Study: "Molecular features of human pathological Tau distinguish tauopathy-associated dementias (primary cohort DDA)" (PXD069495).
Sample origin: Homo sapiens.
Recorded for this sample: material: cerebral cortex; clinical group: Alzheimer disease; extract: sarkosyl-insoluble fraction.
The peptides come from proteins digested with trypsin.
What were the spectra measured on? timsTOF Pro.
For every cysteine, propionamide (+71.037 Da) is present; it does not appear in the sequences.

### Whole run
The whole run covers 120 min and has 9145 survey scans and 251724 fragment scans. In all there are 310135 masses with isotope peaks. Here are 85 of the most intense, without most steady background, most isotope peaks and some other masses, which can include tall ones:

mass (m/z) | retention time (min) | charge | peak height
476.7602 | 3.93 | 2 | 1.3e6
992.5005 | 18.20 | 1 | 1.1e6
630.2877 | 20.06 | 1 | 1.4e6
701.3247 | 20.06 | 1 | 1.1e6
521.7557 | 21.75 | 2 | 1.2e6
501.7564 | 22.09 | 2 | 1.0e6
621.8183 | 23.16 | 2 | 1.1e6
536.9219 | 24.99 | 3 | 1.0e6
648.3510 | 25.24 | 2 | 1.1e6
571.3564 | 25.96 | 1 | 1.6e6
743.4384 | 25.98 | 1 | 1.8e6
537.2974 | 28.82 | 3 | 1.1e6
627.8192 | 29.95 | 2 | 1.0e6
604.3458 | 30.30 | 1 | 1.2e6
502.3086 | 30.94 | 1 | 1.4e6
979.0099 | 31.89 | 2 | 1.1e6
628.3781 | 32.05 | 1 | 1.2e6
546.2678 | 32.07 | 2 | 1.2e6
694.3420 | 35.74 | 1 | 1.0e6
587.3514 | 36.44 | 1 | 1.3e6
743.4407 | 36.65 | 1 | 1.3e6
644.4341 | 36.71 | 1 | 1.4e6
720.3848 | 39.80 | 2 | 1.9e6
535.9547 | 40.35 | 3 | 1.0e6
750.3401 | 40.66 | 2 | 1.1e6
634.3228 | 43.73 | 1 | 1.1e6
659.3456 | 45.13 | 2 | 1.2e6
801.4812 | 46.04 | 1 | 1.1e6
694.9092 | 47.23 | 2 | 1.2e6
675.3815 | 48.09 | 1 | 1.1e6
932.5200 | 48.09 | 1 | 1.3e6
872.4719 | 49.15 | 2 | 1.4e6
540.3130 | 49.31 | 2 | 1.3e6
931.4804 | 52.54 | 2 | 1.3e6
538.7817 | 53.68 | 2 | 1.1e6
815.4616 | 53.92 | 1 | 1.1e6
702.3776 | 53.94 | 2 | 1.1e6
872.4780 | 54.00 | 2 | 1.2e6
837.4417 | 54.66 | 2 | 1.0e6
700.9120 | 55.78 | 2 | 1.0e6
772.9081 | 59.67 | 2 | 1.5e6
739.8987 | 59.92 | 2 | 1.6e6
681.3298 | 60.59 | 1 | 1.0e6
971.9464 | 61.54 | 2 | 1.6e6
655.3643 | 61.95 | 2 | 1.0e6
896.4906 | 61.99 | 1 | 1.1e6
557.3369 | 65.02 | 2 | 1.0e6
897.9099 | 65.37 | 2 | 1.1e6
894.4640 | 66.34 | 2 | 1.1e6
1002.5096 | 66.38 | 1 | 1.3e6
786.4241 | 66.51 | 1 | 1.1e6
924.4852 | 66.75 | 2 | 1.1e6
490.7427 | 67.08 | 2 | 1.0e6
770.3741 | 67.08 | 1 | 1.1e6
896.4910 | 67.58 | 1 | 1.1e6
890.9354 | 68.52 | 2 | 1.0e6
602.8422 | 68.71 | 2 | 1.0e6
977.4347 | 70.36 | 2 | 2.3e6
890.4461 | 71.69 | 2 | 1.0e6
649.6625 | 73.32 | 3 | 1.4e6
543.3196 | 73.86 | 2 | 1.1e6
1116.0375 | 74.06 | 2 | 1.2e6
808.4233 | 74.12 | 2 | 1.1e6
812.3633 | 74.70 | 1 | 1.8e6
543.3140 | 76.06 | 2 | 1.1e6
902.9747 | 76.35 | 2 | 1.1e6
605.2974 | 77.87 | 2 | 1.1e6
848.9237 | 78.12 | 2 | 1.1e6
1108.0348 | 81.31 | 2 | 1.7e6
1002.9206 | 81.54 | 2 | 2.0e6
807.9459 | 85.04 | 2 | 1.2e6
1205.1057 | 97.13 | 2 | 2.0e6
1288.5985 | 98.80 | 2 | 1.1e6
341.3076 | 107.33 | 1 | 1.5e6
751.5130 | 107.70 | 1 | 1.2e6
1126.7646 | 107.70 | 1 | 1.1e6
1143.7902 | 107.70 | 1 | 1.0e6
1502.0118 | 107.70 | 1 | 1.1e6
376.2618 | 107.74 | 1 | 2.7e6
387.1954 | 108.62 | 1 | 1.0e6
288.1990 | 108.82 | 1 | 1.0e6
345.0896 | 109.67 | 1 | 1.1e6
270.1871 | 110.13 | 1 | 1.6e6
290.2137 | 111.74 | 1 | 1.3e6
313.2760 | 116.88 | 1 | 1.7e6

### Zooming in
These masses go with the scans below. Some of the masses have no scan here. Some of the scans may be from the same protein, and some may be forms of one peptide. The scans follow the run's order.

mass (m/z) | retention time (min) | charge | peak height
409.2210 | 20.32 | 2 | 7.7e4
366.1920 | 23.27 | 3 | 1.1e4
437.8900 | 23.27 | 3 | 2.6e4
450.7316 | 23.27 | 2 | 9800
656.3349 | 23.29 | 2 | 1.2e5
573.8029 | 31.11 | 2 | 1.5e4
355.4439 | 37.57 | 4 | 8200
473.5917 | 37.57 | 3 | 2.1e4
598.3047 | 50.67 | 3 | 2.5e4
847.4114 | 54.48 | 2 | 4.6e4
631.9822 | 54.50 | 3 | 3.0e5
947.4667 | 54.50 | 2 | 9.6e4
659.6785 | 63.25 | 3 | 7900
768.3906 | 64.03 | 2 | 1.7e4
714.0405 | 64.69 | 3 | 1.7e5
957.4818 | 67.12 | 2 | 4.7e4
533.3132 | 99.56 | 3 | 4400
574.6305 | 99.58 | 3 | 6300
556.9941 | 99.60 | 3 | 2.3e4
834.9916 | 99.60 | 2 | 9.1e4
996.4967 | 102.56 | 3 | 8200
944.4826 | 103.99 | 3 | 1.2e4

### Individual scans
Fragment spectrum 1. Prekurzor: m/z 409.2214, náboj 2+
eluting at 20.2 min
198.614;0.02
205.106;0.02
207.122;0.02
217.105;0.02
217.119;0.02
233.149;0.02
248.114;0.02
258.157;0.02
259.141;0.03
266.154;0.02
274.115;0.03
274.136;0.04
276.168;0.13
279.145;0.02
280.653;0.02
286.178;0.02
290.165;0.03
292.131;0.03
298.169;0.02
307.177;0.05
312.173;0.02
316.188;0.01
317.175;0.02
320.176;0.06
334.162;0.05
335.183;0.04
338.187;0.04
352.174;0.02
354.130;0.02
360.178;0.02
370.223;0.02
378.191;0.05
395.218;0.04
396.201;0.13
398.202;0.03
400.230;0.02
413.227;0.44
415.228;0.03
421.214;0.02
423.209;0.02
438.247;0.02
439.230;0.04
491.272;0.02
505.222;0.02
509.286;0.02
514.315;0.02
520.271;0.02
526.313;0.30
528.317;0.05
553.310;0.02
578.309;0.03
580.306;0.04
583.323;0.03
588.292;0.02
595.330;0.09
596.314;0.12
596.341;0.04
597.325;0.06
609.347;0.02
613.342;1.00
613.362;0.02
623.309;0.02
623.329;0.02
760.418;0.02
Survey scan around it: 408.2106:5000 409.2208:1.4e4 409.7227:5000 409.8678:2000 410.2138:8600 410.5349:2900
Peptide: GFSIHTR
Certainty: confident
From: Proteasome subunit beta type-1 (PSMB1, P20618)
Annotated peaks: y2 at 276.168, y3 at 413.227, y4 at 526.313, y5 at 613.342, y5++ at 307.177, y6 at 760.418, b3 at 292.131, y2-H2O at 258.157, y2-NH3 at 259.141, y3-H2O at 395.218, y3-NH3 at 396.201, y4-NH3 at 509.286, y5-H2O at 595.330, y5-NH3 at 596.314, y5-H2O++ at 298.169, b3-H2O at 274.115, int. SIH-H2O at 320.176, int. SIH at 338.187, int. SIHT at 439.230

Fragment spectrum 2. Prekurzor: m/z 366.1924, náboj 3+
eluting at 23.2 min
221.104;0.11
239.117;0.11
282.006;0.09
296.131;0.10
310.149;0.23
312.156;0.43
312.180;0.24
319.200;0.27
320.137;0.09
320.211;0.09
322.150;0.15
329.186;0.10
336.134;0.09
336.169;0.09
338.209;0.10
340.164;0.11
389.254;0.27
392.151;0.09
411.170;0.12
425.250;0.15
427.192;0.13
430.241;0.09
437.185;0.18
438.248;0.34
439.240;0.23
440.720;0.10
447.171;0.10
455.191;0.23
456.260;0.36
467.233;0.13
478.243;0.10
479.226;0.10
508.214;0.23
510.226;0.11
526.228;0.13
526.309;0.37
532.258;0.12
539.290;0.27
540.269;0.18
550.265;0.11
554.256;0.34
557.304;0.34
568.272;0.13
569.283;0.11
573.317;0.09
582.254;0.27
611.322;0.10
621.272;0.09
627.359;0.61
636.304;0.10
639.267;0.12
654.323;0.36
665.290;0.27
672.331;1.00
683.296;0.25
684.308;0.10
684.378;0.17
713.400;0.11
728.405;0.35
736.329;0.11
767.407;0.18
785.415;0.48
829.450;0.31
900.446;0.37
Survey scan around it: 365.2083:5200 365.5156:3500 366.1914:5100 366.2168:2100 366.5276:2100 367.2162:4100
Peptide: PVDIDTHTAK
Certainty: confident
From: Carbonic anhydrase 2 (CA2, P00918)
Annotated peaks: y3 at 319.200, y4 at 456.260, y5 at 557.304, y6 at 672.331, y7 at 785.415, y8 at 900.446, b3 at 312.156, b5 at 540.269, y4-H2O at 438.248, y5-H2O at 539.290, y6-H2O at 654.323, y7-H2O at 767.407, int. HTA at 310.149, int. THT-H2O at 322.150, int. THT at 340.164, int. DTHT at 455.191

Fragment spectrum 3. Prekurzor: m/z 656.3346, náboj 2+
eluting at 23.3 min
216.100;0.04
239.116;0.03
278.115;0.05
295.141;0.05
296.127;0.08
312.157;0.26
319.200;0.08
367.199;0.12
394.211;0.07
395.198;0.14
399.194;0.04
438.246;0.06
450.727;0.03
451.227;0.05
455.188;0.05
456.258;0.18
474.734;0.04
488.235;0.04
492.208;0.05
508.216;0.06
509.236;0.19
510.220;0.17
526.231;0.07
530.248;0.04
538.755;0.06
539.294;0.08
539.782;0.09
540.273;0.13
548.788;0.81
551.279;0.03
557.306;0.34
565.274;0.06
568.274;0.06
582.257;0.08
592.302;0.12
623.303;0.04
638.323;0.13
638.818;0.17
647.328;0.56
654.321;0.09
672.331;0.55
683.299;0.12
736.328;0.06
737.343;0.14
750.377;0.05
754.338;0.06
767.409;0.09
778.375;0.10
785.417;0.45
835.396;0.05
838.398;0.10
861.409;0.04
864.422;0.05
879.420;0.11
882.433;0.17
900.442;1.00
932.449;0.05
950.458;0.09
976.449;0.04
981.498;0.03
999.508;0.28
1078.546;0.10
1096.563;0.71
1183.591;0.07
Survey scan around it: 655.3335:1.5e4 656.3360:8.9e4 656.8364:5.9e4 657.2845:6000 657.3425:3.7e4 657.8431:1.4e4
Relative to scan 2, the neutral mass is about 215.10 Da heavier. The two peak together, so the shorter may have broken off the longer in the ion source. Recurring here: that scan's y3, y4, y5, y6, y7 and y8.
Peptide: QSPVDIDTHTAK
Certainty: confident
From: Carbonic anhydrase 2 (CA2, P00918)
Annotated peaks: y3 at 319.200, y4 at 456.258, y5 at 557.306, y6 at 672.331, y7 at 785.417, y8 at 900.442, y8++ at 450.727, y9 at 999.508, y10 at 1096.563, y10++ at 548.788, y11 at 1183.591, y11++ at 592.302, b2 at 216.100, y4-H2O at 438.246, y5-H2O at 539.294, y5-NH3 at 540.273, y6-H2O at 654.321, y7-H2O at 767.409, y8-H2O at 882.433, y9-H2O at 981.498, y10-H2O at 1078.546, y10-H2O++ at 539.782, b3-H2O at 295.141, b3-NH3 at 296.127, b4-H2O at 394.211, b4-NH3 at 395.198, b5-H2O at 509.236, b5-NH3 at 510.220, b6-NH3 at 623.303, b7-H2O at 737.343, b8-H2O at 838.398, b9-NH3 at 976.449, b9-H2O++ at 488.235, b10-H2O++ at 538.755, precursor-H2O++ at 647.328, int. TH at 239.116, int. PVD at 312.157, int. DTHT at 455.188

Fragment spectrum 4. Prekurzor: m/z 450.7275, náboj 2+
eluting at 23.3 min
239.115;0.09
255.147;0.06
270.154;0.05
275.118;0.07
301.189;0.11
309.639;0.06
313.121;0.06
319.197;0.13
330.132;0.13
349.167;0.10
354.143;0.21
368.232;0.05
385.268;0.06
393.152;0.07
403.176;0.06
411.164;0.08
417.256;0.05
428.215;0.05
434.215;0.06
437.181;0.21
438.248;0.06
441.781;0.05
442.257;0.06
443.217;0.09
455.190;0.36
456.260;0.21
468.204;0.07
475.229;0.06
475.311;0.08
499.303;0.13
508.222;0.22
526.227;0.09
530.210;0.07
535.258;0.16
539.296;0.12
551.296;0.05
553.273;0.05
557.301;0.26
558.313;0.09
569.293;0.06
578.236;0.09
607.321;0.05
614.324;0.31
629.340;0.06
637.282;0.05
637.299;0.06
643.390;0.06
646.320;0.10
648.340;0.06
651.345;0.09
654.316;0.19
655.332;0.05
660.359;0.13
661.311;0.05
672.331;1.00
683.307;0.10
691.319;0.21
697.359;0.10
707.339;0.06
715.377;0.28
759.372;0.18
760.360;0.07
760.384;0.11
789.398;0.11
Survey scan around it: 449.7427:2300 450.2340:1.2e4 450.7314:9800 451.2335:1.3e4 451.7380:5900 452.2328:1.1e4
Against scan 2, this peptide measures about 196.11 Da lighter. The two peak together, so the shorter may have broken off the longer in the ion source. Shared peaks include that scan's y3, y4, y5 and y6.
Peptide: DIDTHTAK
Certainty: confident
From: Carbonic anhydrase 2 (CA2, P00918)
Annotated peaks: y3 at 319.197, y4 at 456.260, y5 at 557.301, y6 at 672.331, b6 at 683.307, y3-H2O at 301.189, y4-H2O at 438.248, y5-H2O at 539.296, y5-H2O++ at 270.154, y6-H2O at 654.316, int. DTH at 354.143, int. DTHT at 455.190

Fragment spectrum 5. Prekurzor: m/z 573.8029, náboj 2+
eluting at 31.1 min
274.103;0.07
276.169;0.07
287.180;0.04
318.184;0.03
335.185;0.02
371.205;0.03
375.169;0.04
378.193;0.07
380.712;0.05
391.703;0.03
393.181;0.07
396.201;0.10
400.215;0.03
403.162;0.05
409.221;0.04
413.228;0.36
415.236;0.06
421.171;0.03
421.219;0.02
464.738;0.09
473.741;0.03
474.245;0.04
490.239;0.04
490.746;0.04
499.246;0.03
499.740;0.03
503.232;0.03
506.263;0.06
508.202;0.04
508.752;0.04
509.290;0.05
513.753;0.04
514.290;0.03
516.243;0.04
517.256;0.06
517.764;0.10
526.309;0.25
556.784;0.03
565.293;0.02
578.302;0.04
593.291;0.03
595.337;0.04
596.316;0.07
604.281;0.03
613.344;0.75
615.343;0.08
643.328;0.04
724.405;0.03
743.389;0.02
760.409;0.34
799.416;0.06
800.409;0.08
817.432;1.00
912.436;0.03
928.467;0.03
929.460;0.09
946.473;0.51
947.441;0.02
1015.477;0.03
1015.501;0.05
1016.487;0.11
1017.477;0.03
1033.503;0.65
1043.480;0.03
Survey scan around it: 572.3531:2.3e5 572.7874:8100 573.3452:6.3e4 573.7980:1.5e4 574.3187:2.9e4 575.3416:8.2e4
Relative to scan 1, the neutral mass is about 329.16 Da heavier. Recurring here: scan 1's y2, y3, y4, y5 and y6.
Peptide: LSEGFSIHTR
Certainty: confident
From: Proteasome subunit beta type-1 (PSMB1, P20618)
Annotated peaks: y2 at 276.169, y3 at 413.228, y4 at 526.309, y5 at 613.344, y6 at 760.409, y6++ at 380.712, y7 at 817.432, y7++ at 409.221, y8 at 946.473, y8++ at 473.741, y9 at 1033.503, y9++ at 517.256, y3-NH3 at 396.201, y4-NH3 at 509.290, y5-H2O at 595.337, y5-NH3 at 596.316, y6-NH3 at 743.389, y7-H2O at 799.416, y7-NH3 at 800.409, y7-H2O++ at 400.215, y8-H2O at 928.467, y8-NH3 at 929.460, y8-H2O++ at 464.738, y9-H2O at 1015.501, y9-NH3 at 1016.487, y9-NH3++ at 508.752, b5-H2O at 516.243, precursor-NH3++ at 565.293, int. SEG at 274.103, int. SEGF at 421.171

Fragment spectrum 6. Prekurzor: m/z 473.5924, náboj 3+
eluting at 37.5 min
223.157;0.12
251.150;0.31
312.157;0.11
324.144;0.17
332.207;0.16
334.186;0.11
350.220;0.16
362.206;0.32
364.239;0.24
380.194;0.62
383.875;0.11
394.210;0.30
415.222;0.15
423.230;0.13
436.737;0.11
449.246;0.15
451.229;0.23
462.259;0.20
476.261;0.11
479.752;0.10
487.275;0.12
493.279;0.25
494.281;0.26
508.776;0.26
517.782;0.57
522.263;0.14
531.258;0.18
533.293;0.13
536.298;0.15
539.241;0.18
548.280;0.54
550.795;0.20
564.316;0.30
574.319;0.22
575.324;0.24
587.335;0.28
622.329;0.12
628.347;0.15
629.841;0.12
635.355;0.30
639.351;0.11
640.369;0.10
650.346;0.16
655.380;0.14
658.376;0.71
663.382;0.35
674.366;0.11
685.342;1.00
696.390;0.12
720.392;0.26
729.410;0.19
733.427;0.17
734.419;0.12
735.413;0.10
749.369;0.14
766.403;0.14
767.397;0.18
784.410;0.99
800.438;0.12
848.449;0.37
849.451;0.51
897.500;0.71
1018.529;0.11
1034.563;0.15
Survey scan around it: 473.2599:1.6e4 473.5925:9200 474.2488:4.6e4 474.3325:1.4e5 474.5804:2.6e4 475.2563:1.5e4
Peptide: AAELHLVHWNTK
Certainty: confident
From: Carbonic anhydrase 2 (CA2, P00918)
Annotated peaks: y3 at 362.206, y4 at 548.280, y5 at 685.342, y6 at 784.410, y7 at 897.500, y7++ at 449.246, y8 at 1034.563, y8++ at 517.782, y9++ at 574.319, y11++ at 674.366, b5 at 522.263, b6 at 635.355, b7 at 734.419, y4-NH3 at 531.258, y6-H2O at 766.403, y6-NH3 at 767.397, y8-H2O++ at 508.776, y10-H2O++ at 629.841, int. HLV at 350.220, int. ELH at 380.194, int. AELH at 451.229, int. HLVH at 487.275, int. ELHL at 493.279, int. LVHW at 536.298

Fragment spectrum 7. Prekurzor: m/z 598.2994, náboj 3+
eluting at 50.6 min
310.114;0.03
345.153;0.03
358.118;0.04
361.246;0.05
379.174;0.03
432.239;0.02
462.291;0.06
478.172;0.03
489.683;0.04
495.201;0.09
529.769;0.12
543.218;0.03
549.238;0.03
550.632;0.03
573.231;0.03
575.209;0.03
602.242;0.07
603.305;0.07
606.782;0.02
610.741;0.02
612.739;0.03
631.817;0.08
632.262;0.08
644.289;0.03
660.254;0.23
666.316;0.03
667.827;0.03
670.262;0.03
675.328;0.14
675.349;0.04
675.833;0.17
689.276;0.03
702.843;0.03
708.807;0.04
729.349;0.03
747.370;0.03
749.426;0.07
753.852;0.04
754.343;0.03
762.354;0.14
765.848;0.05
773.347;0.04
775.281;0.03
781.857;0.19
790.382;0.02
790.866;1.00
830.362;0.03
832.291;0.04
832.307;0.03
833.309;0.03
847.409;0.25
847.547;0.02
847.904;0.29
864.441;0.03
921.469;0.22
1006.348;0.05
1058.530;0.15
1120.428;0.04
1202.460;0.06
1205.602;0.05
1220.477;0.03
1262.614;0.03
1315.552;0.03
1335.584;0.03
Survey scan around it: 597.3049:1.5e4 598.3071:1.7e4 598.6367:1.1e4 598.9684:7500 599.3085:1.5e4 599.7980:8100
Peptide: VIGCSGFHGDCLTLTK
Certainty: confident
From: Proteasome subunit beta type-1 (PSMB1, P20618)
Annotated peaks: y3 at 361.246, y4 at 462.291, y6 at 749.426, y7 at 864.441, y8 at 921.469, y9 at 1058.530, y9++ at 529.769, y10 at 1205.602, y10++ at 603.305, y11 at 1262.614, y11++ at 631.817, y12++ at 675.328, y13++ at 762.354, y14++ at 790.866, y15++ at 847.409, y12-H2O++ at 666.316, y13-NH3++ at 753.852, y14-H2O++ at 781.857, int. HGD at 310.114, y12++ isotope at 675.833, y15++ isotope at 847.904

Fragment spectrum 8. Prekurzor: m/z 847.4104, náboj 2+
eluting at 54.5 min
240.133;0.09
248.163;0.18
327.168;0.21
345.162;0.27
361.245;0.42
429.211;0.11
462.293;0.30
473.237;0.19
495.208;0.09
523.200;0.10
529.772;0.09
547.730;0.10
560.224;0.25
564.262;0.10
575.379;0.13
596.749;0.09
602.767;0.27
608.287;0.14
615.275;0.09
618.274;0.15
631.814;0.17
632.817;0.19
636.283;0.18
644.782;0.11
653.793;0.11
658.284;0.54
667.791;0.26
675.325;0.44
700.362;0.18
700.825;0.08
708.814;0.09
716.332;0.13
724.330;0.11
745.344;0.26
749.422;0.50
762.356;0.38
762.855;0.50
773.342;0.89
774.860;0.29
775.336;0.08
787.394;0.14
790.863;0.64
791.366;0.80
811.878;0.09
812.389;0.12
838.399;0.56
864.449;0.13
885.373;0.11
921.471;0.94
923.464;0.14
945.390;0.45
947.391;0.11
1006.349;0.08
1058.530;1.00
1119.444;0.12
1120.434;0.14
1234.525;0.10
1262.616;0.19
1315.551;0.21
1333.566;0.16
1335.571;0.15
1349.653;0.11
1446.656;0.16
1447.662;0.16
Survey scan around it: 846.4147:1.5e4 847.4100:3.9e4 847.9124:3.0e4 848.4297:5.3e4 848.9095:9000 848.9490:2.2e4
Against scan 7, the neutral mass is about 99.07 Da lighter. Shared peaks include scan 7's y8, y9, y9++, y11, y11++, y12++, y13++ and y14++.
Peptide: IGCSGFHGDCLTLTK
Certainty: confident
From: Proteasome subunit beta type-1 (PSMB1, P20618)
Annotated peaks: y2 at 248.163, y3 at 361.245, y4 at 462.293, y5 at 575.379, y6 at 749.422, y7 at 864.449, y8 at 921.471, y9 at 1058.530, y9++ at 529.772, y11 at 1262.616, y11++ at 631.814, y12 at 1349.653, y12++ at 675.325, y13++ at 762.356, y14++ at 790.863, b3 at 345.162, b6 at 636.283, b7 at 773.342, b9 at 945.390, b10 at 1119.444, b10++ at 560.224, b12 at 1333.566, b13 at 1446.656, b6-H2O at 618.274, b12-H2O at 1315.551, b12-H2O++ at 658.284, a6 at 608.287, a7 at 745.344, precursor-H2O++ at 838.399, y13++ isotope at 762.855, y14++ isotope at 791.366, b13 isotope at 1447.662

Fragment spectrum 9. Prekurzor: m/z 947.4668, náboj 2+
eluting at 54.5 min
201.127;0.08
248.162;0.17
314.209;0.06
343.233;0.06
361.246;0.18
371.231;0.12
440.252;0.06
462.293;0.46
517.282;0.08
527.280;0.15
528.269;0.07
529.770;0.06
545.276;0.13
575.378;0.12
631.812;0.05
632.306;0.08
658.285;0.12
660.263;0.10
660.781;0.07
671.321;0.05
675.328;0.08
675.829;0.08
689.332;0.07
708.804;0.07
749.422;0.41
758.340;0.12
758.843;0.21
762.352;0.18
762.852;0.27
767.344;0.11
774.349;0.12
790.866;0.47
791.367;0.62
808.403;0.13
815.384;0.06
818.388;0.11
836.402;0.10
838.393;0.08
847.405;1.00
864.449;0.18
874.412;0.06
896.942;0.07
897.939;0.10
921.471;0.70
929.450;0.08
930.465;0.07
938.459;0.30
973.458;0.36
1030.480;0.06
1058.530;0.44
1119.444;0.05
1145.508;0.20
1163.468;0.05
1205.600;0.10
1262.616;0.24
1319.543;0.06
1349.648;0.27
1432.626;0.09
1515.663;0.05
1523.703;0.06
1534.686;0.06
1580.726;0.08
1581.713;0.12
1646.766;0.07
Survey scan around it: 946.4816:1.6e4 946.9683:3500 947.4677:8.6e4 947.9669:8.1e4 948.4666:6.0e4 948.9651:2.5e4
Compared with scan 7, this peptide measures about 101.04 Da heavier. Shared peaks include that scan's y9++, y10, y11, y11++, y12++, y13++, y14++ and y15++.
Peptide: TVIGCSGFHGDCLTLTK
Certainty: confident
From: Proteasome subunit beta type-1 (PSMB1, P20618)
Annotated peaks: y2 at 248.162, y3 at 361.246, y4 at 462.293, y5 at 575.378, y6 at 749.422, y7 at 864.449, y8 at 921.471, y9 at 1058.530, y9++ at 529.770, y10 at 1205.600, y11 at 1262.616, y11++ at 631.812, y12 at 1349.648, y12++ at 675.328, y13 at 1523.703, y13++ at 762.352, y14 at 1580.726, y14++ at 790.866, y15++ at 847.405, y16++ at 896.942, b2 at 201.127, b3 at 314.209, b4 at 371.231, b5 at 545.276, b6 at 632.306, b7 at 689.332, b8 at 836.402, b9 at 973.458, b10 at 1030.480, b11 at 1145.508, b12 at 1319.543, b13 at 1432.626, b14++ at 767.344, b15 at 1646.766, b16++ at 874.412, y3-H2O at 343.233, y15-H2O++ at 838.393, b7-H2O at 671.321, b8-H2O at 818.388, b14-H2O at 1515.663, b14-H2O++ at 758.340, a5 at 517.282, a8 at 808.403, precursor-H2O++ at 938.459, y12++ isotope at 675.829, b14-H2O++ isotope at 758.843, y13++ isotope at 762.852, y14++ isotope at 791.367

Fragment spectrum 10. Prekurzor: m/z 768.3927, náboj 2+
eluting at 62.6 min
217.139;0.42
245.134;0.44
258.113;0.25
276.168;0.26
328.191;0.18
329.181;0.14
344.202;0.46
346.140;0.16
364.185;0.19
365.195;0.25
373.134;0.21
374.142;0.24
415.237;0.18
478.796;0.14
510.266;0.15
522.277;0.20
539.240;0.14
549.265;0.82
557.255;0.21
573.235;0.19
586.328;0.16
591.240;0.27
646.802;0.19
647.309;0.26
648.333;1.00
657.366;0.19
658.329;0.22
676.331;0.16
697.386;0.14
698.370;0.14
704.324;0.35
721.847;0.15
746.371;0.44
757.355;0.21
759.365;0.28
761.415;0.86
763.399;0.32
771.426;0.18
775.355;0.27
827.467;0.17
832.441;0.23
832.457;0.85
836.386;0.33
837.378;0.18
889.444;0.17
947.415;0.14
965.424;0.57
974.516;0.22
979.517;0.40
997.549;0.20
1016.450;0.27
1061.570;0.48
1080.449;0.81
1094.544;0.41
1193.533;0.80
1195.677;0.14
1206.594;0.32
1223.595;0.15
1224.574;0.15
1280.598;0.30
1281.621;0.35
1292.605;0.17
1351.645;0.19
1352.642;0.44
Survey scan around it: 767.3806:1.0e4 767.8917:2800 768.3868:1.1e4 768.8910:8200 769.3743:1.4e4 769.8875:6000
Peptide: AIAGEDFAIVASDTR
Certainty: confident
From: Proteasome subunit beta type-1 (PSMB1, P20618)
Annotated peaks: y2 at 276.168, y5 at 549.265, y6 at 648.333, y7 at 761.415, y8 at 832.457, y9 at 979.517, y10 at 1094.544, y11 at 1223.595, y12 at 1280.598, y13 at 1351.645, y13++ at 676.331, b6 at 557.255, b7 at 704.324, b8 at 775.355, b6-H2O at 539.240, b8-H2O at 757.355, int. AGED at 373.134

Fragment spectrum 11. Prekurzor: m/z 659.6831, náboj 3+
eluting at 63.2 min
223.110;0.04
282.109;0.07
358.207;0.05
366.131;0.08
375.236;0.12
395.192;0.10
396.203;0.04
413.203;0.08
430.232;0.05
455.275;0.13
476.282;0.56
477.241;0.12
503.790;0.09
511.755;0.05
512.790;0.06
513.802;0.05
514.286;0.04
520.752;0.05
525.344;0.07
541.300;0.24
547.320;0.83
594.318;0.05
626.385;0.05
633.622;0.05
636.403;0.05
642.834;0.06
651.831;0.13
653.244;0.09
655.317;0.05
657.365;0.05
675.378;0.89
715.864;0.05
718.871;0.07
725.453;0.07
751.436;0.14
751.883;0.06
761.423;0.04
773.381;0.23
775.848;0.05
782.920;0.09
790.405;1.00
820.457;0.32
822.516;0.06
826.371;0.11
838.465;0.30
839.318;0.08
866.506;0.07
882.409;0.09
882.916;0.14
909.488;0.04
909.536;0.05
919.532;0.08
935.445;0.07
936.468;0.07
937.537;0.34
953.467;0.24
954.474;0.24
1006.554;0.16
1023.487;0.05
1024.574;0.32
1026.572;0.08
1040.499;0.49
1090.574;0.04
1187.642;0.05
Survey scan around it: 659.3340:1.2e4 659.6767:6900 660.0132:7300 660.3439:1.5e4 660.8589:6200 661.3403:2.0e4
Peptide: DPSLKPLSVSYDQATSLR
Certainty: confident
From: Carbonic anhydrase 2 (CA2, P00918)
Annotated peaks: y3 at 375.236, y4 at 476.282, y5 at 547.320, y6 at 675.378, y7 at 790.405, y8 at 953.467, y8++ at 477.241, y9 at 1040.499, y9++ at 520.752, y13++ at 718.871, y14++ at 782.920, b4 at 413.203, b5 at 541.300, b7 at 751.436, b8 at 838.465, b9 at 937.537, b10 at 1024.574, b10++ at 512.790, b11 at 1187.642, b11++ at 594.318, b12++ at 651.831, b13++ at 715.864, y3-NH3 at 358.207, y6-H2O at 657.365, y7-NH3 at 773.381, y9-NH3 at 1023.487, y9-H2O++ at 511.755, b3-H2O at 282.109, b4-H2O at 395.192, b8-H2O at 820.457, b9-H2O at 919.532, b10-H2O at 1006.554, b10-H2O++ at 503.790, b12-H2O++ at 642.834, a9 at 909.536, int. SYD at 366.131, int. PSLKPL at 636.403, y8 isotope at 954.474

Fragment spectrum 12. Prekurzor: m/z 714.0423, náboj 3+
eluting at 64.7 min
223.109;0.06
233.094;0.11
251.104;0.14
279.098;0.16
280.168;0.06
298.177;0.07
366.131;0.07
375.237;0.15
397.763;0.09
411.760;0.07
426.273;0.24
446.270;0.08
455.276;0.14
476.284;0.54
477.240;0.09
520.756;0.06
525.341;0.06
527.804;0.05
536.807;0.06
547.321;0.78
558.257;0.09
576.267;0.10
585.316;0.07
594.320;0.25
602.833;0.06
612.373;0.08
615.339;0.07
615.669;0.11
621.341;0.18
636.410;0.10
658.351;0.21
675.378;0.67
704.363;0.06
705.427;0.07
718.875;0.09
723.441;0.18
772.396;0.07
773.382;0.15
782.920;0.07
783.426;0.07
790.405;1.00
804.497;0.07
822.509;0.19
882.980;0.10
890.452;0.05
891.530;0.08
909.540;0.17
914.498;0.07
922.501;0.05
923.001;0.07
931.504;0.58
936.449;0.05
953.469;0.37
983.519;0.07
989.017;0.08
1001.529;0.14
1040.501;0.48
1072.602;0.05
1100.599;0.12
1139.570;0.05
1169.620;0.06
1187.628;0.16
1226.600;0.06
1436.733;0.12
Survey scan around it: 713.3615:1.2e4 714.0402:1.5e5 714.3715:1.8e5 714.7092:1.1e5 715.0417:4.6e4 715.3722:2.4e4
Compared with scan 11, the neutral mass is about 163.08 Da heavier. Recurring here: scan 11's y6, y7, y8, y8++, y9, y9++, y13++ and y14++. Shifted by that mass: that scan's b4 to 576.267 (b5 here), b5 to 704.363 (b6 here), b7 to 914.498 (b8 here), b8 to 1001.529 (b9 here), b9 to 1100.599 (b10 here).
Peptide: YDPSLKPLSVSYDQATSLR
Certainty: confident
From: Carbonic anhydrase 2 (CA2, P00918)
Annotated peaks: y3 at 375.237, y4 at 476.284, y5 at 547.321, y6 at 675.378, y7 at 790.405, y8 at 953.469, y8++ at 477.240, y9 at 1040.501, y9++ at 520.756, y10 at 1139.570, y11 at 1226.600, y13 at 1436.733, y13++ at 718.875, y14++ at 782.920, y16++ at 882.980, y17++ at 931.504, y17+++ at 621.341, y18++ at 989.017, b2 at 279.098, b5 at 576.267, b6 at 704.363, b8 at 914.498, b9 at 1001.529, b10 at 1100.599, b11 at 1187.628, b11++ at 594.320, y6-NH3 at 658.351, y7-H2O at 772.396, y7-NH3 at 773.382, y8-NH3 at 936.449, y17-H2O++ at 922.501, b5-H2O at 558.257, b9-H2O at 983.519, b11-H2O at 1169.620, b11-H2O++ at 585.316, a2 at 251.104, a10 at 1072.602, int. PSL-H2O at 280.168, int. PSL at 298.177, int. SYD at 366.131, int. PSLK at 426.273, int. PSLKPL at 636.410, y14++ isotope at 783.426, y17-H2O++ isotope at 923.001

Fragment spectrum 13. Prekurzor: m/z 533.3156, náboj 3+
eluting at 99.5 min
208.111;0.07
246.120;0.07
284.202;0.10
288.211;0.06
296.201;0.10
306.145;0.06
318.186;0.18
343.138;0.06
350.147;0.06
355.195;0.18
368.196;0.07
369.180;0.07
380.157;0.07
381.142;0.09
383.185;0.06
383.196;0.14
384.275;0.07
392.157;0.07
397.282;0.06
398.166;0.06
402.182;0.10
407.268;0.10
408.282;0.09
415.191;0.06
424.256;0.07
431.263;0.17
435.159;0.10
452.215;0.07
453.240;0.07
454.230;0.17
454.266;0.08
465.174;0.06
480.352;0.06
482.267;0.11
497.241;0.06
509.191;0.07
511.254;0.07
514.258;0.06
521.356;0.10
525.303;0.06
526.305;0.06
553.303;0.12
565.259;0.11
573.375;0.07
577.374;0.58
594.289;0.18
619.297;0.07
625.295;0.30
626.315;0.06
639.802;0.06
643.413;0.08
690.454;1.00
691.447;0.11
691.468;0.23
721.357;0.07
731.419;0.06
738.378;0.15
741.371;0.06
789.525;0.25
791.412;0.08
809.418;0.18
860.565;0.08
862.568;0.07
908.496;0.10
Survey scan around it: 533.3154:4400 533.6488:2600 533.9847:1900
Peptide: VQQPDGLAVLGIFLK
Certainty: confident
From: Carbonic anhydrase 2 (CA2, P00918)
Annotated peaks: y3 at 407.268, y5 at 577.374, y6 at 690.454, y7 at 789.525, y8 at 860.565, b4 at 453.240, b6 at 625.295, b7 at 738.378, b8 at 809.418, b9 at 908.496, b7-NH3 at 721.357, b8-H2O at 791.412, int. PDGL at 383.196, int. LAVL at 397.282, int. QPDG at 398.166, int. PDGLA at 454.230, int. PDGLAV at 553.303

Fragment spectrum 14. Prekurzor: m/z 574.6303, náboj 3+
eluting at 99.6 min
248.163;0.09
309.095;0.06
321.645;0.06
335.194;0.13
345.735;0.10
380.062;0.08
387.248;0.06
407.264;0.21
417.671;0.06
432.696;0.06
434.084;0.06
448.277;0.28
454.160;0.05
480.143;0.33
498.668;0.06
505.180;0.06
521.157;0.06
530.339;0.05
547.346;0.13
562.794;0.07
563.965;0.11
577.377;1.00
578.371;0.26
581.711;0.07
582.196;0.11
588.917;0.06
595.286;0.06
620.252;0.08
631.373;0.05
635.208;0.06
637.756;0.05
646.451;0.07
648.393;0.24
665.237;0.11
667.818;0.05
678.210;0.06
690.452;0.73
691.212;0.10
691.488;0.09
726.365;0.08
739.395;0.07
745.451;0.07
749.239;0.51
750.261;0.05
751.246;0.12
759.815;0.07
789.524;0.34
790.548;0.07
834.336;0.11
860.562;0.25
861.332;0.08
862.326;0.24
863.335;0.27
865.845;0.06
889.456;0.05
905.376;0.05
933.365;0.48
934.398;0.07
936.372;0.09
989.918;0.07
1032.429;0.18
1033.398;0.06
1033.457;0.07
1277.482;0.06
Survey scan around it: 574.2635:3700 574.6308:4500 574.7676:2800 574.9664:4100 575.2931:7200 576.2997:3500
Peptide: AVQQPDGLAVLGIFLK plus an iron(III) ion in place of three protons (+52.911 Da), site not determined
Certainty: tentative
From: Carbonic anhydrase 2 (CA2, P00918), if the peptide is right
Annotated peaks: y3 at 407.264, y5 at 577.377, y6 at 690.452, y6++ at 345.735, y7 at 789.524, y8 at 860.562, b7 at 749.239, b8 at 862.326, b9 at 933.365, b10 at 1032.429, a8 at 834.336

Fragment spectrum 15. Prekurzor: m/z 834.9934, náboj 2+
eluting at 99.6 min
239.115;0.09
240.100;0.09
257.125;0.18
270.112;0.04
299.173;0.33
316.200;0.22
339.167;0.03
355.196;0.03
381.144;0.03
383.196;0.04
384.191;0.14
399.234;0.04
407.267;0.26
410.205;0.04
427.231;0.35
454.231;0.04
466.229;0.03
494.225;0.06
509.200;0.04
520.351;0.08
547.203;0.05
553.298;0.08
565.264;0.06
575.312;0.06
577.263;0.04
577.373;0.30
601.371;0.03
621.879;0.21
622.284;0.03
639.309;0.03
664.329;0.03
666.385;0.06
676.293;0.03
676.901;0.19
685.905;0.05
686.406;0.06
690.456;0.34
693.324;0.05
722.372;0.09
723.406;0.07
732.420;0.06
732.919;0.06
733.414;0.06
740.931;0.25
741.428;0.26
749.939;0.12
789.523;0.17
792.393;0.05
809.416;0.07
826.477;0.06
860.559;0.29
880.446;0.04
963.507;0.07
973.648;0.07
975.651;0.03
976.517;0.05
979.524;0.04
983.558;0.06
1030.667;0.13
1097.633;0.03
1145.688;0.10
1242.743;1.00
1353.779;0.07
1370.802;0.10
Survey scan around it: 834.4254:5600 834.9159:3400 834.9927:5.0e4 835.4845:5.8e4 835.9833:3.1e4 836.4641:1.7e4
Compared with scan 13, this peptide measures about 71.05 Da heavier. Recurring here: that scan's y3, y5, y6, y7 and y8. Moved by the same mass: scan 13's b7 to 809.416 (b8 here), b8 to 880.446 (b9 here), b9 to 979.524 (b10 here).
Peptide: AVQQPDGLAVLGIFLK
Certainty: confident
From: Carbonic anhydrase 2 (CA2, P00918)
Annotated peaks: y3 at 407.267, y4 at 520.351, y5 at 577.373, y6 at 690.456, y7 at 789.523, y8 at 860.559, y9 at 973.648, y10 at 1030.667, y11 at 1145.688, y12 at 1242.743, y12++ at 621.879, y13 at 1370.802, y13++ at 685.905, y14++ at 749.939, b3 at 299.173, b4 at 427.231, b6 at 639.309, b8 at 809.416, b9 at 880.446, b10 at 979.524, y13-NH3 at 1353.779, y13-H2O++ at 676.901, y14-H2O++ at 740.931, y14-NH3++ at 741.428, b4-NH3 at 410.205, b6-NH3 at 622.284, b8-NH3 at 792.393, a4 at 399.234, precursor-NH3++ at 826.477, int. QQ at 257.125, int. PDGL at 383.196, int. PDGLA at 454.231, int. PDGLAV at 553.298, y13++ isotope at 686.406

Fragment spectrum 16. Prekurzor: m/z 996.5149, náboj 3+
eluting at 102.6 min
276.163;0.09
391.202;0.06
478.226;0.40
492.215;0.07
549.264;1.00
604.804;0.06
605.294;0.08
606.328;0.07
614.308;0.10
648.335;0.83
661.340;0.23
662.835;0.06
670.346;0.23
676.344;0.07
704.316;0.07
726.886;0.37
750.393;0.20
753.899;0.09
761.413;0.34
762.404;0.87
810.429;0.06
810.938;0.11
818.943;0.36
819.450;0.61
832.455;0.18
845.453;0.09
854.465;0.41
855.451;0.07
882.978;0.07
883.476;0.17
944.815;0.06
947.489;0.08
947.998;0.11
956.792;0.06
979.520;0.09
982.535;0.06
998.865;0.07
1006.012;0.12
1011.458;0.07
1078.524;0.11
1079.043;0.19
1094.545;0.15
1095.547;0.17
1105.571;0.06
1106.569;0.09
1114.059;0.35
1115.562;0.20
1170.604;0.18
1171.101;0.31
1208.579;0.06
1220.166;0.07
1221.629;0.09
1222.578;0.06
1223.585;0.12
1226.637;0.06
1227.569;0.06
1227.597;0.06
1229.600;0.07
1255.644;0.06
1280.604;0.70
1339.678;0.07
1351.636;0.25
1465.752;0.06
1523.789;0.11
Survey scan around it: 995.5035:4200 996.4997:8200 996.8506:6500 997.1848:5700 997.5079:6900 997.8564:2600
Against scan 10, this peptide measures about 1451.75 Da heavier. Recurring here: scan 10's y6, y7, y8, y9, y10, y11, y12 and y13.
Peptide: RFSPYVFNGGTILAIAGEDFAIVASDTR
Certainty: confident
From: Proteasome subunit beta type-1 (PSMB1, P20618)
Annotated peaks: y2 at 276.163, y4 at 478.226, y5 at 549.264, y6 at 648.335, y7 at 761.413, y8 at 832.455, y9 at 979.520, y10 at 1094.545, y11 at 1223.585, y12 at 1280.604, y13 at 1351.636, b3 at 391.202, b6 at 750.393, b12 at 1339.678, b12++ at 670.346, b13++ at 726.886, b14 at 1523.789, b14++ at 762.404, b15++ at 818.943, b16++ at 854.465, b17++ at 882.978, b18++ at 947.489, b20++ at 1078.524, b21++ at 1114.059, b22++ at 1170.604, b24++ at 1255.644, b11-H2O at 1208.579, b11-H2O++ at 604.804, b11-NH3++ at 605.294, b12-H2O++ at 661.340, b14-NH3++ at 753.899, b15-NH3++ at 810.429, b16-H2O++ at 845.453, b21-NH3++ at 1105.571, b15-NH3++ isotope at 810.938, b15++ isotope at 819.450, b18++ isotope at 947.998, y10 isotope at 1095.547, b22++ isotope at 1171.101

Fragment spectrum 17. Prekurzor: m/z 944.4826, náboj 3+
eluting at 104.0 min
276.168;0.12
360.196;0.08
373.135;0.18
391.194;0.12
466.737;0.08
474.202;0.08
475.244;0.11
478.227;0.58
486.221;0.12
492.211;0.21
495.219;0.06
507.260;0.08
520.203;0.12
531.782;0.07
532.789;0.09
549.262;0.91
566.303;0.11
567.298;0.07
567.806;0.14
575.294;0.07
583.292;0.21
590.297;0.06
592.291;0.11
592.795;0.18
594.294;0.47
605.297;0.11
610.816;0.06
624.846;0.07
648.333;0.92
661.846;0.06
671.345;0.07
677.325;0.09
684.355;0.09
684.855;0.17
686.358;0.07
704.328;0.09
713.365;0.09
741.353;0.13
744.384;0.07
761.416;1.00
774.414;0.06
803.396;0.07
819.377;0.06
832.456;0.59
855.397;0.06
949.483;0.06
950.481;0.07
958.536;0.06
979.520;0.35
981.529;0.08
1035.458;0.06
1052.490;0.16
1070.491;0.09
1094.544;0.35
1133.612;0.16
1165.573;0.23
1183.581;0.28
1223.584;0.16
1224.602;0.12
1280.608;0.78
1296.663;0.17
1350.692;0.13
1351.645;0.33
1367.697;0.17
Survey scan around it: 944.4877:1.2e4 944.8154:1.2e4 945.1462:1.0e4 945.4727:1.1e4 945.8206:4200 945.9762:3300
Against scan 16, the neutral mass is about 156.10 Da lighter. The peaks in common include that scan's y6, y7, y8, y9, y10, y11, y12 and y13. Moved by the same mass: that scan's b6 to 594.294 (b5 here), b12 to 1183.581 (b11 here), b14 to 1367.697 (b13 here).
Peptide: FSPYVFNGGTILAIAGEDFAIVASDTR
Certainty: confident
From: Proteasome subunit beta type-1 (PSMB1, P20618)
Annotated peaks: y2 at 276.168, y3 at 391.194, y4 at 478.227, y5 at 549.262, y6 at 648.333, y7 at 761.416, y8 at 832.456, y9 at 979.520, y10 at 1094.544, y11 at 1223.584, y12 at 1280.608, y13 at 1351.645, b4 at 495.219, b5 at 594.294, b6 at 741.353, b7 at 855.397, b10 at 1070.491, b11 at 1183.581, b12 at 1296.663, b13 at 1367.697, y7-NH3 at 744.384, b10-H2O at 1052.490, b11-H2O at 1165.573, b13-NH3 at 1350.692, a6 at 713.365, int. AGED at 373.135, int. PYVF at 507.260

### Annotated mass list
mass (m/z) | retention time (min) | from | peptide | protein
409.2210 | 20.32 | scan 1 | GFSIHTR | PSMB1
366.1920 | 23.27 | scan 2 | PVDIDTHTAK | CA2
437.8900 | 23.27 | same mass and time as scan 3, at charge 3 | QSPVDIDTHTAK | CA2
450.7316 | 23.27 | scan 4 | DIDTHTAK | CA2
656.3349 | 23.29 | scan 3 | QSPVDIDTHTAK | CA2
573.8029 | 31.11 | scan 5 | LSEGFSIHTR | PSMB1
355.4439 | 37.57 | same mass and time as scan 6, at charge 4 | AAELHLVHWNTK | CA2
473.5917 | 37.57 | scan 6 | AAELHLVHWNTK | CA2
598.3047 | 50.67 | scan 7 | VIGCSGFHGDCLTLTK | PSMB1
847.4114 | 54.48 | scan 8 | IGCSGFHGDCLTLTK | PSMB1
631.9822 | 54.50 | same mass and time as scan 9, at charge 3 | TVIGCSGFHGDCLTLTK | PSMB1
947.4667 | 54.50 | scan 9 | TVIGCSGFHGDCLTLTK | PSMB1
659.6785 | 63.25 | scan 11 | DPSLKPLSVSYDQATSLR | CA2
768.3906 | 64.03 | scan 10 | AIAGEDFAIVASDTR | PSMB1
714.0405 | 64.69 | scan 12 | YDPSLKPLSVSYDQATSLR | CA2
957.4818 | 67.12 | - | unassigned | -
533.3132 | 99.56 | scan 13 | VQQPDGLAVLGIFLK | CA2
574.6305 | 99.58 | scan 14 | AVQQPDGLAVLGIFLK plus an iron(III) ion in place of three protons (+52.911 Da), site not determined (only a guess) | CA2, if the peptide is right
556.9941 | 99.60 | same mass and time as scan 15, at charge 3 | AVQQPDGLAVLGIFLK | CA2
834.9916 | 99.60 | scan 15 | AVQQPDGLAVLGIFLK | CA2
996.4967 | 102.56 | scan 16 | RFSPYVFNGGTILAIAGEDFAIVASDTR | PSMB1
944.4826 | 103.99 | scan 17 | FSPYVFNGGTILAIAGEDFAIVASDTR | PSMB1

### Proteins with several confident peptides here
- Scans 1, 5, 7, 8, 9, 10, 16 and 17: 8 peptides of Proteasome subunit beta type-1 (PSMB1, P20618). These scans cover residues 29-66 and 78-94 of its 241 residues.
- Scans 2, 3, 4, 6, 11, 12, 13 and 15: 8 peptides of Carbonic anhydrase 2 (CA2, P00918). These scans cover residues 28-58, 115-126 and 133-148 of its 260 residues. Scan 14 may belong here too.